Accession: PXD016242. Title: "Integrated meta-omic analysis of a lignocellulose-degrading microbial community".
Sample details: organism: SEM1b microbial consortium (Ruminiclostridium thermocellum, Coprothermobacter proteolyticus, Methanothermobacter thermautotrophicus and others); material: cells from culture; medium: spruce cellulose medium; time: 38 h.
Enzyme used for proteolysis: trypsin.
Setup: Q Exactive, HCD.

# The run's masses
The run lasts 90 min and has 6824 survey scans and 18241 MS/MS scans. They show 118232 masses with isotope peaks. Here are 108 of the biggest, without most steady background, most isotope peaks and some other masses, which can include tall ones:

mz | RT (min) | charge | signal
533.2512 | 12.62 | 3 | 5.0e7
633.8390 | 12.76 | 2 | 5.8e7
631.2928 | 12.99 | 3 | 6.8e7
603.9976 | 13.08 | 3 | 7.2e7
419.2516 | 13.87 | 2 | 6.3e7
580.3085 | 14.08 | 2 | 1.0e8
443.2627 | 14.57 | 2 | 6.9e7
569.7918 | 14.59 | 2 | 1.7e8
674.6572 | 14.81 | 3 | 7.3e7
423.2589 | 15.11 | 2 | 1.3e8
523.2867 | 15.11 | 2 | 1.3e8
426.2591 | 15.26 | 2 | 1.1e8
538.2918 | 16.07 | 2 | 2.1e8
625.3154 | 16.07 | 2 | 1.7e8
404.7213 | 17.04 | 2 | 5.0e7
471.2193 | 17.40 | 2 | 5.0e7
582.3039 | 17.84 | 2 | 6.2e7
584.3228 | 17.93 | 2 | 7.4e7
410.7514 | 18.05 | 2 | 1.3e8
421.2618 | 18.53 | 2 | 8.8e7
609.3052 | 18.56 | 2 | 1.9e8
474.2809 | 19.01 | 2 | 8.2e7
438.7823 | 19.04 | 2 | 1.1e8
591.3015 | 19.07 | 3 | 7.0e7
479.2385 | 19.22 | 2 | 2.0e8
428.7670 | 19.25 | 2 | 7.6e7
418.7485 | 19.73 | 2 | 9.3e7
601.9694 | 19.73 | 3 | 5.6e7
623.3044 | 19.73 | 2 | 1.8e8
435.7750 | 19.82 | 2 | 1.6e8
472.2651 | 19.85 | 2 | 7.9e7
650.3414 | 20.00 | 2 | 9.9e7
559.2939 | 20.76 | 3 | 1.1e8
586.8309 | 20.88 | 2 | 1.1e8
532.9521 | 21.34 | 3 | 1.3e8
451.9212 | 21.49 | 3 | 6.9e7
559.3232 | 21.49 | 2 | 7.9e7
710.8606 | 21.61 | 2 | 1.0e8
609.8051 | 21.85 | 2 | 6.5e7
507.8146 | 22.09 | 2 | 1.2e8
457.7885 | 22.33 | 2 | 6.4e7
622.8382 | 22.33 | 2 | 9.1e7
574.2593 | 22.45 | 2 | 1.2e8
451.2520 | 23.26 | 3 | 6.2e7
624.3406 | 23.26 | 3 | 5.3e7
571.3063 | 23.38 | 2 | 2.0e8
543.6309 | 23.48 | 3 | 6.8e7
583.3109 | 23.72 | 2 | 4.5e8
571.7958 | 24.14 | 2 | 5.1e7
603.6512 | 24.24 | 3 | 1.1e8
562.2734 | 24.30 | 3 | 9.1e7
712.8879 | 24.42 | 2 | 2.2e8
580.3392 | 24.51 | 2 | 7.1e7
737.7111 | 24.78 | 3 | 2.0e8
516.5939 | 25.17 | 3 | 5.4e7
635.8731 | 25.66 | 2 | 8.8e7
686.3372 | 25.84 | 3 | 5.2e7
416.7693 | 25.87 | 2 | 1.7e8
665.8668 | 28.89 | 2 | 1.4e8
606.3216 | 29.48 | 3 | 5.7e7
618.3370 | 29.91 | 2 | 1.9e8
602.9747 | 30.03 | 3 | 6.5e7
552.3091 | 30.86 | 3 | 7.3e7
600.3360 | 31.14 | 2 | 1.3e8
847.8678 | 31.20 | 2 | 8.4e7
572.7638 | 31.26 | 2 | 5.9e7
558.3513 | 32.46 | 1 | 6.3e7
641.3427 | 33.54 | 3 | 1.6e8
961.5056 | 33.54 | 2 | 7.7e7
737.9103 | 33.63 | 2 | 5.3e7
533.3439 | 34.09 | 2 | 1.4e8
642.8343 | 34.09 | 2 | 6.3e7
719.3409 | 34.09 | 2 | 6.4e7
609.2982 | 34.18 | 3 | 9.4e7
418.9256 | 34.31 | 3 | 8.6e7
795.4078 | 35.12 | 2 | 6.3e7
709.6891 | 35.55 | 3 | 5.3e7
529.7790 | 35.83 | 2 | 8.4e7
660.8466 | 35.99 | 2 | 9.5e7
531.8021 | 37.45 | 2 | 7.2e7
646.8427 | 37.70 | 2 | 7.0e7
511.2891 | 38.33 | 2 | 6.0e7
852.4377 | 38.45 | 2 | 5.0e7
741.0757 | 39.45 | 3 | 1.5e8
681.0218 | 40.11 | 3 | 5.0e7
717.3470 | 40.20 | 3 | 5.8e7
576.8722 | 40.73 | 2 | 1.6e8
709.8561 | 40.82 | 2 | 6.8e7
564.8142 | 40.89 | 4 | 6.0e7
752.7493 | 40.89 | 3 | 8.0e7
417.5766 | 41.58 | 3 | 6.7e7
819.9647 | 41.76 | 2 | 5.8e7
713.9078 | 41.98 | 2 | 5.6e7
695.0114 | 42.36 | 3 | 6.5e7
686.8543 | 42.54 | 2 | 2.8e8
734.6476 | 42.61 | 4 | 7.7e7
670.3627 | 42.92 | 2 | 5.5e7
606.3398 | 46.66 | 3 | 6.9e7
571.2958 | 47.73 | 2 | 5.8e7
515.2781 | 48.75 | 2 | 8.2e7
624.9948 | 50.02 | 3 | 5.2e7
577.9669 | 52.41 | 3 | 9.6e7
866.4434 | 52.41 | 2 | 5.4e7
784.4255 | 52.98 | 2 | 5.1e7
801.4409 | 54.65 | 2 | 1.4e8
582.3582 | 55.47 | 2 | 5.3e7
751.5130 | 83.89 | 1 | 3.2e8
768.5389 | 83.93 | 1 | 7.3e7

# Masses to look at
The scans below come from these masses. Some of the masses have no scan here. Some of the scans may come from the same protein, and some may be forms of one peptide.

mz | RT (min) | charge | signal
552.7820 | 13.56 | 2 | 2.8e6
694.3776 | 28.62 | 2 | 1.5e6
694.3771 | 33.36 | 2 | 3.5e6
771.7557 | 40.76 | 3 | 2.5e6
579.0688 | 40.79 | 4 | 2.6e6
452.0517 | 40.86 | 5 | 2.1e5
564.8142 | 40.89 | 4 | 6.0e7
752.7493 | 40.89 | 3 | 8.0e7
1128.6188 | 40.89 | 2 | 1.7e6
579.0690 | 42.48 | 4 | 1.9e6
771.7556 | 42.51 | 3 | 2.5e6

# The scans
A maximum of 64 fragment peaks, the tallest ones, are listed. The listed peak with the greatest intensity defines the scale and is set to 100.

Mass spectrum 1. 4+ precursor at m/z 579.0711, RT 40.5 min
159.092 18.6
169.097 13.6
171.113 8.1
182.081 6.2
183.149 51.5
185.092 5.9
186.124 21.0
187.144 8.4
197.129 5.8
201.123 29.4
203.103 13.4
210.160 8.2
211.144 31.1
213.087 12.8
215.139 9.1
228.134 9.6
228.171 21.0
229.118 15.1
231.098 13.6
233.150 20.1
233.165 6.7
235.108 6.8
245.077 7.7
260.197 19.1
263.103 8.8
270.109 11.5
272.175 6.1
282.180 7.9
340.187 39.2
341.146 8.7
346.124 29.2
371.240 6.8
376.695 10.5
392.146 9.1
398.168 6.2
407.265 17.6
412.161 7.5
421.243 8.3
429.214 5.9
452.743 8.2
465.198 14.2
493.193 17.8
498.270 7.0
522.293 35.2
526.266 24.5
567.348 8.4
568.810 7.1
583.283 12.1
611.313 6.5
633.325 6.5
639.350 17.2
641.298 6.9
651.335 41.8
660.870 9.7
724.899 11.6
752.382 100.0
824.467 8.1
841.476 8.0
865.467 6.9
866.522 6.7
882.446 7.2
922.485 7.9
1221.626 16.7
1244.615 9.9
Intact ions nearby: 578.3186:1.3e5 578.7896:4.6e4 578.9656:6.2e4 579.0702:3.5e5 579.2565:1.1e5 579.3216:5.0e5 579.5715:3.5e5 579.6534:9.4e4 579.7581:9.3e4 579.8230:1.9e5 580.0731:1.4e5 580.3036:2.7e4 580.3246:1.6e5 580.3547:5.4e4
Best match: KVPLEWIK(+57.02)PDGAGLTEDFIK (70%)
Protein: Pyrophosphate--fructose 6-phosphate 1-phosphotransferase (pfp, A3DCA6, Acetivibrio thermocellus), if the peptide is right
Peak labels: [(260.197, "y2 +IK"), (407.265, "y3 +F"), (522.293, "y4 +D"), (651.335, "y5 +E"), (752.382, "y6 +T"), (376.695, "y6²⁺"), (865.467, "y7 +L"), (922.485, "y8 +G"), (228.171, "b2 +KV"), (567.348, "b5 +PLE"), (660.870, "b11²⁺"), (724.899, "b13²⁺ +AG"), (633.325, "y5-H2O"), (452.743, "y8-H2O²⁺"), (1244.615, "y12-H2O"), (210.160, "b2-H2O"), (211.144, "b2-NH3"), (171.113, "int(GL)"), (185.092, "int(PD-CO)"), (187.144, "int(LT-CO)"), (197.129, "int(VP)"), (203.103, "int(TE-CO)"), (213.087, "int(PD)"), (215.139, "int(LT)"), (231.098, "int(TE)"), (235.108, "int(DF-CO)"), (245.077, "int(ED)"), (263.103, "int(DF)"), (270.109, "int(PDG)"), (340.187, "int(PLE)"), (341.146, "int(PDGA)"), (346.124, "int(TED)"), (392.146, "int(EDF)"), (398.168, "int(PDGAG)"), (429.214, "int(LEW)"), (493.193, "int(TEDF)"), (526.266, "int(PLEW)"), (639.350, "int(PLEWI)"), (824.467, "int(PLEWIK(+57.02))"), (159.092, "W immonium")]

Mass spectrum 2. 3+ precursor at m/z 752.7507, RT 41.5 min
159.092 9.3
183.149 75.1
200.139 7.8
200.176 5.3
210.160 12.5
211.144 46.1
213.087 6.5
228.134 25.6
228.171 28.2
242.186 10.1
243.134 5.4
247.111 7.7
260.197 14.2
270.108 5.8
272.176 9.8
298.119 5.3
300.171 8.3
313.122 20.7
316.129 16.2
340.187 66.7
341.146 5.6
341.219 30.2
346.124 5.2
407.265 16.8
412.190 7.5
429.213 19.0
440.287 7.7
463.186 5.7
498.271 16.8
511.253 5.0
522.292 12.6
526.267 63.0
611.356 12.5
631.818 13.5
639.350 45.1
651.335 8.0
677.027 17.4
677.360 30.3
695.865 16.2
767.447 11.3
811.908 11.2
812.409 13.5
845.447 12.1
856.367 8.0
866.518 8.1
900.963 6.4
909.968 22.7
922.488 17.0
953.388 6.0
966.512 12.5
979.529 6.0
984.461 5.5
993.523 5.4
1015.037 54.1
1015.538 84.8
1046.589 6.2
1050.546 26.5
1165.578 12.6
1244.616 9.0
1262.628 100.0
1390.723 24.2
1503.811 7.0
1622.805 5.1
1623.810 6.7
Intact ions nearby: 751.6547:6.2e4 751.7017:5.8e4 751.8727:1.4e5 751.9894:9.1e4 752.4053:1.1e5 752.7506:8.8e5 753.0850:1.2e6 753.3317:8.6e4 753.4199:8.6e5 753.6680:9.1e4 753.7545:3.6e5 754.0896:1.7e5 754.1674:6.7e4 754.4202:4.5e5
Best match: KVPLEWIKPDGAGLTEDFIK (99%)
Protein: Pyrophosphate--fructose 6-phosphate 1-phosphotransferase (pfp, A3DCA6, Acetivibrio thermocellus)
Peak labels: [(260.197, "y2 +IK"), (407.265, "y3 +F"), (522.292, "y4 +D"), (651.335, "y5 +E"), (922.488, "y8 +GLT"), (993.523, "y9 +A"), (1050.546, "y10 +G"), (1165.578, "y11 +D"), (1262.628, "y12 +P"), (631.818, "y12²⁺"), (1390.723, "y13 +K"), (695.865, "y13²⁺"), (1503.811, "y14 +I"), (845.447, "y15²⁺ +W"), (909.968, "y16²⁺ +E"), (966.512, "y17²⁺ +L"), (1015.037, "y18²⁺ +P"), (677.027, "y18³⁺"), (228.171, "b2 +KV"), (866.518, "b7"), (242.186, "y2-H2O"), (1244.616, "y12-H2O"), (900.963, "y16-H2O²⁺"), (210.160, "b2-H2O"), (211.144, "b2-NH3"), (200.176, "a2"), (213.087, "int(PD)"), (243.134, "int(LE)"), (270.108, "int(PDG)"), (272.176, "int(WI-CO)"), (298.119, "int(EW-H2O)"), (300.171, "int(WI)"), (316.129, "int(EW)"), (340.187, "int(PLE)"), (341.146, "int(PDGA)"), (346.124, "int(TED)"), (429.213, "int(LEW)"), (511.253, "int(PDGAGL)"), (526.267, "int(PLEW)"), (639.350, "int(PLEWI)"), (767.447, "int(PLEWIK)"), (159.092, "W immonium"), (677.360, "y18³⁺ M+1"), (1015.538, "y18²⁺ M+1")]

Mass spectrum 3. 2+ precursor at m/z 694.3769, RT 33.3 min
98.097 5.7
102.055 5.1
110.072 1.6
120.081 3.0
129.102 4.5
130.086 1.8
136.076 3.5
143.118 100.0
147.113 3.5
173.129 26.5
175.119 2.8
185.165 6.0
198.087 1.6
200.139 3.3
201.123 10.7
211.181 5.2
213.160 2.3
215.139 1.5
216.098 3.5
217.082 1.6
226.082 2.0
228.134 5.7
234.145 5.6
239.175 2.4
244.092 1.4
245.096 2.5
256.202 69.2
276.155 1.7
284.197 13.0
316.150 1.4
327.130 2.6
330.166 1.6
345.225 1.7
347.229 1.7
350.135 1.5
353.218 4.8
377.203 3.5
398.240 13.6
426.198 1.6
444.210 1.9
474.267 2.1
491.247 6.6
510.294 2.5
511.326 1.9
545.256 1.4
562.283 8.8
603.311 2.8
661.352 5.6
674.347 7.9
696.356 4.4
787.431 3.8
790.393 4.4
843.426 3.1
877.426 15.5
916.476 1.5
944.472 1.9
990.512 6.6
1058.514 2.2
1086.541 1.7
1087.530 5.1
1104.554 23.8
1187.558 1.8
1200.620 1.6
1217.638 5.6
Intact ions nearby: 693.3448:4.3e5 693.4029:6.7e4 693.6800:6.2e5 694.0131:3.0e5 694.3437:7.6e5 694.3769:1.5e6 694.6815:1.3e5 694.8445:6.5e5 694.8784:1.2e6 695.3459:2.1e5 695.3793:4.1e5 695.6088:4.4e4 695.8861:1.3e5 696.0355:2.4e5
Best match: (+57.02)-LLNLSEVANTEK (80%)
Protein: Pyrophosphate--fructose 6-phosphate 1-phosphotransferase (pfp, A3DCA6, Acetivibrio thermocellus), if the peptide is right
Peak labels: [(147.113, "y1 +K"), (276.155, "y2 +E"), (377.203, "y3 +T"), (491.247, "y4 +N"), (562.283, "y5 +A"), (661.352, "y6 +V"), (790.393, "y7 +E"), (877.426, "y8 +S"), (990.512, "y9 +L"), (1104.554, "y10 +N"), (1217.638, "y11 +L"), (284.197, "b2 +(+57.02)-LL"), (398.240, "b3 +N"), (511.326, "b4 +L"), (129.102, "y1-H2O"), (130.086, "y1-NH3"), (545.256, "y5-NH3"), (1086.541, "y10-H2O"), (1087.530, "y10-NH3"), (1200.620, "y11-NH3"), (143.118, "a1"), (256.202, "a2"), (173.129, "int(LS-CO)"), (198.087, "int(NT-H2O)"), (200.139, "int(LN-CO)"), (201.123, "int(LS)"), (216.098, "int(NT)"), (217.082, "int(SE)"), (228.134, "int(LN)"), (316.150, "int(SEV)"), (330.166, "int(LSE)"), (444.210, "int(NLSE)"), (102.055, "E immonium")]

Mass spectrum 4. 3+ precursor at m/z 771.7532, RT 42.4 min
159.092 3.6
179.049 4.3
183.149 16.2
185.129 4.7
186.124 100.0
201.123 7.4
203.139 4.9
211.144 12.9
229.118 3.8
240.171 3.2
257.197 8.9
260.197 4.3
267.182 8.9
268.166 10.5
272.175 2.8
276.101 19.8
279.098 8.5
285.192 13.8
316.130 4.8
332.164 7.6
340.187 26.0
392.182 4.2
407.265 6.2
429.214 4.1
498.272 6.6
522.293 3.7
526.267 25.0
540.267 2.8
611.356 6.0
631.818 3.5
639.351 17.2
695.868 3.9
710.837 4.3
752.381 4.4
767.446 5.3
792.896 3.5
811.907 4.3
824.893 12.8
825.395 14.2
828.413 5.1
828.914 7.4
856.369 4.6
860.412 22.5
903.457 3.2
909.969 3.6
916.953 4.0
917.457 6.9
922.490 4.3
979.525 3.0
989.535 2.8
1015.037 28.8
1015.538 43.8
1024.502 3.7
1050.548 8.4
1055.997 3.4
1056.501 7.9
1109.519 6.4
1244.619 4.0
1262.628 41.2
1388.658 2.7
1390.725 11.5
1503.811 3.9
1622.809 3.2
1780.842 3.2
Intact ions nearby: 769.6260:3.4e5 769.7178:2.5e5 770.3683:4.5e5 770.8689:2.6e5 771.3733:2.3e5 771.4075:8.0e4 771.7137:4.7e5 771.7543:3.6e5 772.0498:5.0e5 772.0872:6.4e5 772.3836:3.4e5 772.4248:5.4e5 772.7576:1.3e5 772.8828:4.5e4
Against scan 2, this peptide measures about 57.01 Da heavier. The peaks in common include that scan's y10, y12, y12²⁺, y13, y13²⁺, y14, y16²⁺ and y18²⁺.
Best match: (+57.02)-KVPLEWIKPDGAGLTEDFIK (60%); K(+57.02)VPLEWIKPDGAGLTEDFIK (30%)
Protein: Pyrophosphate--fructose 6-phosphate 1-phosphotransferase (pfp, A3DCA6, Acetivibrio thermocellus)
Peak labels (top candidate): [(260.197, "y2 +IK"), (407.265, "y3 +F"), (522.293, "y4 +D"), (752.381, "y6 +TE"), (922.490, "y8 +GL"), (1050.548, "y10 +GA"), (1262.628, "y12 +PD"), (631.818, "y12²⁺"), (1390.725, "y13 +K"), (695.868, "y13²⁺"), (1503.811, "y14 +I"), (909.969, "y16²⁺ +EW"), (1015.037, "y18²⁺ +PL"), (186.124, "b1 +(+57.02)-K"), (285.192, "b2 +V"), (1244.619, "y12-H2O"), (267.182, "b2-H2O"), (268.166, "b2-NH3"), (257.197, "a2"), (183.149, "int(PL-CO)"), (211.144, "int(PL)"), (316.130, "int(EW)"), (340.187, "int(PLE)"), (429.214, "int(LEW)"), (526.267, "int(PLEW)"), (639.351, "int(PLEWI)"), (767.446, "int(PLEWIK)"), (159.092, "W immonium"), (1015.538, "y18²⁺ M+1")]

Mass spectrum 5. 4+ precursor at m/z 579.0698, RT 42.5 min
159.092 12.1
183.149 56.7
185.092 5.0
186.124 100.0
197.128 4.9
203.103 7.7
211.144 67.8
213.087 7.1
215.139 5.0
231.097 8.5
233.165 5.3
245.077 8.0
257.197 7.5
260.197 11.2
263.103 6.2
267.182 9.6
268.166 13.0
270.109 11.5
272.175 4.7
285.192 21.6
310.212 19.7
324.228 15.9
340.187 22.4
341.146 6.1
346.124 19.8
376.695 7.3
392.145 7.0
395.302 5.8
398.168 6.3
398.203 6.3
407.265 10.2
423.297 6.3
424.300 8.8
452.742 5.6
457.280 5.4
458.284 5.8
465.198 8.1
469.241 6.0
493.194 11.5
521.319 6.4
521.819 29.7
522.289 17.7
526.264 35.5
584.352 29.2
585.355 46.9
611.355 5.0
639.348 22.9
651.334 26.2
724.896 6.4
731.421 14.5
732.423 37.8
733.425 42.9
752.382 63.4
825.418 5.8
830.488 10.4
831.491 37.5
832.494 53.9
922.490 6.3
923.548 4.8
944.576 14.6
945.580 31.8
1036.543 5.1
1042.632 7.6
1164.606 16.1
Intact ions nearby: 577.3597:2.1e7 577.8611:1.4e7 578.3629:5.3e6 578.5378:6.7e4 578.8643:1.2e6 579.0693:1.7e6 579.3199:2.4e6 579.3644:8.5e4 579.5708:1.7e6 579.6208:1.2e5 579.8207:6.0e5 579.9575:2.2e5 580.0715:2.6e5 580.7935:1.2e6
Against scan 2, this peptide measures about 57.02 Da heavier. Recurring here: that scan's y2, y3, y4, y5 and y8. Moved by the same mass: scan 2's b2 to 285.192.
Best match: K(+57.02)VPLEWIKPDGAGLTEDFIK (65%); (+57.02)-KVPLEWIKPDGAGLTEDFIK (25%)
Protein: Pyrophosphate--fructose 6-phosphate 1-phosphotransferase (pfp, A3DCA6, Acetivibrio thermocellus)
Peak labels (top candidate): [(260.197, "y2 +IK"), (407.265, "y3 +F"), (522.289, "y4 +D"), (651.334, "y5 +E"), (752.382, "y6 +T"), (376.695, "y6²⁺"), (922.490, "y8 +GL"), (285.192, "b2 +K(+57.02)V"), (724.896, "b13²⁺"), (452.742, "y8-H2O²⁺"), (267.182, "b2-H2O"), (268.166, "b2-NH3"), (257.197, "a2"), (159.092, "W immonium")]

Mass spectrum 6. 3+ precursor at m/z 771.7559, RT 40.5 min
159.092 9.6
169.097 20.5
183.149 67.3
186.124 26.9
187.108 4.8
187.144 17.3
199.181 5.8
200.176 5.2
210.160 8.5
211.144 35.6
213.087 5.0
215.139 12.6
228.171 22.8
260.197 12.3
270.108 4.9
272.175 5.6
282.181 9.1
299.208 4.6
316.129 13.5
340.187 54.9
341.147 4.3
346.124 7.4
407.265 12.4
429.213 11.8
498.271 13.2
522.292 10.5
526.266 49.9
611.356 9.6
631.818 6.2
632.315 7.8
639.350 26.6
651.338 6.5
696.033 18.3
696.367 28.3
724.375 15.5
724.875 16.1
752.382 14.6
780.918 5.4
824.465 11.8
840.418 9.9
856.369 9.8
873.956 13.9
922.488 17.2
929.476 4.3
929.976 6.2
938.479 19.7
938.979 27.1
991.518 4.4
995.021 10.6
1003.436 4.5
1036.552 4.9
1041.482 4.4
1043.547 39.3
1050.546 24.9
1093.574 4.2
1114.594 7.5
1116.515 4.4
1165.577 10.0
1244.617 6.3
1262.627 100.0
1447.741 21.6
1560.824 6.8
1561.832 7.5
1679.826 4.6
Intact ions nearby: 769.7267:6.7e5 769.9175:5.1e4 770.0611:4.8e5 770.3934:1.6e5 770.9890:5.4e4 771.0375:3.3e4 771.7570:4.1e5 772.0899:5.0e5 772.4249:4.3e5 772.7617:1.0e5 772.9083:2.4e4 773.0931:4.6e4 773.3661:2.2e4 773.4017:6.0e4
Relative to scan 2, the neutral mass is about 57.02 Da heavier. The peaks in common include scan 2's y3, y4, y5, y8, y10, y11, y12 and y12²⁺. Shifted by that mass, divided by the ion's charge: scan 2's y13 to 1447.741, y13²⁺ to 724.375, y14 to 1560.824, y15²⁺ to 873.956, y16²⁺ to 938.479.
Best match: KVPLEWIK(+57.02)PDGAGLTEDFIK (90%)
Protein: Pyrophosphate--fructose 6-phosphate 1-phosphotransferase (pfp, A3DCA6, Acetivibrio thermocellus)
Peak labels: [(260.197, "y2 +IK"), (407.265, "y3 +F"), (522.292, "y4 +D"), (651.338, "y5 +E"), (752.382, "y6 +T"), (922.488, "y8 +GL"), (1050.546, "y10 +GA"), (1165.577, "y11 +D"), (1262.627, "y12 +P"), (631.818, "y12²⁺"), (1447.741, "y13 +K(+57.02)"), (724.375, "y13²⁺"), (1560.824, "y14 +I"), (780.918, "y14²⁺"), (873.956, "y15²⁺ +W"), (938.479, "y16²⁺ +E"), (995.021, "y17²⁺ +L"), (1043.547, "y18²⁺ +P"), (696.033, "y18³⁺"), (228.171, "b2 +KV"), (1244.617, "y12-H2O"), (929.476, "y16-H2O²⁺"), (210.160, "b2-H2O"), (211.144, "b2-NH3"), (200.176, "a2"), (187.144, "int(LT-CO)"), (213.087, "int(PD)"), (215.139, "int(LT)"), (270.108, "int(PDG)"), (299.208, "int(IK(+57.02))"), (316.129, "int(EW)"), (340.187, "int(PLE)"), (341.147, "int(PDGA)"), (346.124, "int(TED)"), (429.213, "int(LEW)"), (526.266, "int(PLEW)"), (639.350, "int(PLEWI)"), (824.465, "int(PLEWIK(+57.02))"), (159.092, "W immonium"), (632.315, "y12²⁺ M+1"), (696.367, "y18³⁺ M+1"), (724.875, "y13²⁺ M+1"), (929.976, "y16-H2O²⁺ M+1"), (938.979, "y16²⁺ M+1"), (1561.832, "y14 M+1")]

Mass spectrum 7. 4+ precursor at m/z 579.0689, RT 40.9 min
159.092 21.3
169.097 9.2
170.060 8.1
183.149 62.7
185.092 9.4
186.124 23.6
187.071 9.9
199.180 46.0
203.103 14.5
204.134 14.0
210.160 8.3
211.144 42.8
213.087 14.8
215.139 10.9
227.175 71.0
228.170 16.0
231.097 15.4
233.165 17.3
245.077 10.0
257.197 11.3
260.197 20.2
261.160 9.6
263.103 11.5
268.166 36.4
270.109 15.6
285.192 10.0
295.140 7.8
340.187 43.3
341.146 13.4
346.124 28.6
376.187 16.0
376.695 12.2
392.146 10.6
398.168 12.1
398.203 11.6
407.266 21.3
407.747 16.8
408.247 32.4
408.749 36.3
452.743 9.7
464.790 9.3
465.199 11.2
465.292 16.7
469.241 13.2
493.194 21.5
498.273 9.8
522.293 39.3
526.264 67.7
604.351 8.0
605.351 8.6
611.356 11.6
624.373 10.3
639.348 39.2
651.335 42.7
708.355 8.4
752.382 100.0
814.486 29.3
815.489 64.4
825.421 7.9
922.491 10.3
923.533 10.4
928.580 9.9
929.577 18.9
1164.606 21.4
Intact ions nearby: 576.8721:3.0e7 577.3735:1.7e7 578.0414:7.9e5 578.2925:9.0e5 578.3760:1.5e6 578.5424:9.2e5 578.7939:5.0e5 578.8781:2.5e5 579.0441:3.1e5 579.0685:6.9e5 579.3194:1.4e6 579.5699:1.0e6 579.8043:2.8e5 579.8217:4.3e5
The same neutral mass as scan 6, in a different charge state and at about the same time. A modification may sit on another residue here, which would move the fragments between the two sites. Shared peaks include that scan's y2, y3, y4, y5, y6 and y8.
Best match: K(+57.02)VPLEWIKPDGAGLTEDFIK (50%); (+57.02)-KVPLEWIKPDGAGLTEDFIK (35%)
Protein: Pyrophosphate--fructose 6-phosphate 1-phosphotransferase (pfp, A3DCA6, Acetivibrio thermocellus)
Peak labels (top candidate): [(260.197, "y2 +IK"), (407.266, "y3 +F"), (204.134, "y3²⁺"), (522.293, "y4 +D"), (651.335, "y5 +E"), (752.382, "y6 +T"), (376.695, "y6²⁺"), (922.491, "y8 +GL"), (285.192, "b2 +K(+57.02)V"), (624.373, "b5 +PLE"), (923.533, "b7 +WI"), (452.743, "y8-H2O²⁺"), (268.166, "b2-NH3"), (257.197, "a2"), (270.109, "int(PDG)"), (340.187, "int(PLE)"), (341.146, "int(PDGA)"), (346.124, "int(TED)"), (376.187, "int(DFI)"), (392.146, "int(EDF)"), (398.168, "int(PDGAG)"), (398.203, "int(KPDG)"), (493.194, "int(TEDF)"), (526.264, "int(PLEW)"), (639.348, "int(PLEWI)"), (159.092, "W immonium")]

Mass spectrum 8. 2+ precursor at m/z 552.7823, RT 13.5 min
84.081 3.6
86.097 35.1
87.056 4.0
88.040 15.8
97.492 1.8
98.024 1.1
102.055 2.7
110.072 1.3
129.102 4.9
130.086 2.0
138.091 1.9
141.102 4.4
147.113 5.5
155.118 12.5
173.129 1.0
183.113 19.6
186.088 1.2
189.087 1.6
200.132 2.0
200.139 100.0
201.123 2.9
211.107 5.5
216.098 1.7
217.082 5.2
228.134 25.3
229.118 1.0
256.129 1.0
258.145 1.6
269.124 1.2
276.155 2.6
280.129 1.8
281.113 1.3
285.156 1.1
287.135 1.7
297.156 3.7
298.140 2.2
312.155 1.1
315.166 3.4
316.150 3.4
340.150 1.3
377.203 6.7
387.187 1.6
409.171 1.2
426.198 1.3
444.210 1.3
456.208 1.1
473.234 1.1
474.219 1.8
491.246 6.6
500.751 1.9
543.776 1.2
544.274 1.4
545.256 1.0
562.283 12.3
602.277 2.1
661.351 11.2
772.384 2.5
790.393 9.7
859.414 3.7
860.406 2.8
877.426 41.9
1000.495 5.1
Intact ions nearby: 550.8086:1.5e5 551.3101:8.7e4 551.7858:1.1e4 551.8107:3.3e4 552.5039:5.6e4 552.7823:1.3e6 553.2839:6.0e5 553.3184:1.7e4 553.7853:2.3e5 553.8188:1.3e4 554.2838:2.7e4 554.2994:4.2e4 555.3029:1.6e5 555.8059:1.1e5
Best match: NLSEVANTEK (99%)
Protein: Pyrophosphate--fructose 6-phosphate 1-phosphotransferase (pfp, A3DCA6, Acetivibrio thermocellus)
Peak labels: [(147.113, "y1 +K"), (276.155, "y2 +E"), (377.203, "y3 +T"), (491.246, "y4 +N"), (562.283, "y5 +A"), (661.351, "y6 +V"), (790.393, "y7 +E"), (877.426, "y8 +S"), (228.134, "b2 +NL"), (315.166, "b3 +S"), (444.210, "b4 +E"), (129.102, "y1-H2O"), (130.086, "y1-NH3"), (258.145, "y2-H2O"), (473.234, "y4-H2O"), (474.219, "y4-NH3"), (545.256, "y5-NH3"), (772.384, "y7-H2O"), (387.187, "y7-NH3²⁺"), (859.414, "y8-H2O"), (860.406, "y8-NH3"), (211.107, "b2-NH3"), (297.156, "b3-H2O"), (298.140, "b3-NH3"), (426.198, "b4-H2O"), (87.056, "a1"), (200.139, "a2"), (543.776, "prec-H2O²⁺"), (173.129, "int(LS-CO)"), (183.113, "int(LS-H2O)"), (186.088, "int(AN)"), (189.087, "int(SE-CO)"), (201.123, "int(LS)"), (216.098, "int(NT)"), (217.082, "int(SE)"), (229.118, "int(EV)"), (269.124, "int(ANT-H2O)"), (285.156, "int(VAN)"), (287.135, "int(ANT)"), (316.150, "int(SEV)"), (84.081, "K-NH3 immonium"), (86.097, "L/I immonium"), (102.055, "E immonium"), (544.274, "prec-H2O²⁺ M+1")]

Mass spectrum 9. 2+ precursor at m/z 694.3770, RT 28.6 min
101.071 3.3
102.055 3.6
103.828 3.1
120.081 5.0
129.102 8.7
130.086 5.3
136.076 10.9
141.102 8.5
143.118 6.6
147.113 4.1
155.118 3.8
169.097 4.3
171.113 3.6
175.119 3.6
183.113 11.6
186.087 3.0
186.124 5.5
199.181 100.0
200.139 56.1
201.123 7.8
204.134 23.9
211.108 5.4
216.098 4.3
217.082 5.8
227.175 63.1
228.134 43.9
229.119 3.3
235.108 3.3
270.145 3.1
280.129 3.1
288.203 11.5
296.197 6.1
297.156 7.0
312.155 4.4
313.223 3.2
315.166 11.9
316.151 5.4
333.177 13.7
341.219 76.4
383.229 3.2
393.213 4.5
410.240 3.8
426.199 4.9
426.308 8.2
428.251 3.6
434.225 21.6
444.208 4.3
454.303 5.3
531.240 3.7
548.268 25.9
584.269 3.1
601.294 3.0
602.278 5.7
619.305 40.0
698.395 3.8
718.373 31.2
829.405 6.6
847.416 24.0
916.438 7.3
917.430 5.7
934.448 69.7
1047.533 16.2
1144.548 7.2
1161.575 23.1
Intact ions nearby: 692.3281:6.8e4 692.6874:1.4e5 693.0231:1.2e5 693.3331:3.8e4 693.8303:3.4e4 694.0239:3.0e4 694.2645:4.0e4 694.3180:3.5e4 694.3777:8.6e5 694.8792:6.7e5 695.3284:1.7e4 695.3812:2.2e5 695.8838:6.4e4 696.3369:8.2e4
Best match: LLNLSEVANTE(+57.02)K (65%); LLNLSEVANTEK(+57.02) (10%)
Protein: Pyrophosphate--fructose 6-phosphate 1-phosphotransferase (pfp, A3DCA6, Acetivibrio thermocellus), if the peptide is right
Peak labels (top candidate): [(147.113, "y1 +K"), (333.177, "y2 +E(+57.02)"), (434.225, "y3 +T"), (548.268, "y4 +N"), (619.305, "y5 +A"), (718.373, "y6 +V"), (847.416, "y7 +E"), (934.448, "y8 +S"), (1047.533, "y9 +L"), (1161.575, "y10 +N"), (227.175, "b2 +LL"), (341.219, "b3 +N"), (454.303, "b4 +L"), (129.102, "y1-H2O"), (130.086, "y1-NH3"), (315.166, "y2-H2O"), (316.151, "y2-NH3"), (531.240, "y4-NH3"), (601.294, "y5-H2O"), (602.278, "y5-NH3"), (829.405, "y7-H2O"), (916.438, "y8-H2O"), (917.430, "y8-NH3"), (1144.548, "y10-NH3"), (199.181, "a2"), (313.223, "a3"), (426.308, "a4"), (143.118, "int(VA-CO)"), (171.113, "int(VA)"), (183.113, "int(LS-H2O)"), (186.087, "int(AN)"), (200.139, "int(LN-CO)"), (201.123, "int(LS)"), (211.108, "int(EV-H2O)"), (216.098, "int(NT)"), (217.082, "int(SE)"), (228.134, "int(LN)"), (229.119, "int(EV)"), (428.251, "int(LNLS)"), (444.208, "int(NLSE)"), (102.055, "E immonium")]

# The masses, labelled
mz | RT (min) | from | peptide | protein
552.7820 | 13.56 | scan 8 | NLSEVANTEK | pfp
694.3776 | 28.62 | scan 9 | LLNLSEVANTE(+57.02)K (uncertain) | pfp, if the peptide is right
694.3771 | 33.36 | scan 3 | (+57.02)-LLNLSEVANTEK (uncertain) | pfp, if the peptide is right
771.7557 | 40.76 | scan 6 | KVPLEWIK(+57.02)PDGAGLTEDFIK | pfp
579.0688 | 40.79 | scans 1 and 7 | KVPLEWIK(+57.02)PDGAGLTEDFIK (uncertain) | pfp, if the peptide is right
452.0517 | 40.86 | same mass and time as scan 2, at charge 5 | KVPLEWIKPDGAGLTEDFIK | pfp
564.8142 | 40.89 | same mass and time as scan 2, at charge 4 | KVPLEWIKPDGAGLTEDFIK | pfp
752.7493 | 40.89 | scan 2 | KVPLEWIKPDGAGLTEDFIK | pfp
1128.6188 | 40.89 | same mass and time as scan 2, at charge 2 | KVPLEWIKPDGAGLTEDFIK | pfp
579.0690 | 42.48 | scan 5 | K(+57.02)VPLEWIKPDGAGLTEDFIK (site uncertain) | pfp
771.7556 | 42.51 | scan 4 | (+57.02)-KVPLEWIKPDGAGLTEDFIK (site uncertain) | pfp

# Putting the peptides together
- Scans 2, 4, 5, 6, 7 and 8: 2 peptides of Pyrophosphate--fructose 6-phosphate 1-phosphotransferase (pfp, A3DCA6, Acetivibrio thermocellus). These scans cover residues 355-384 of its 415 residues. Scans 1, 3 and 9 may belong here too.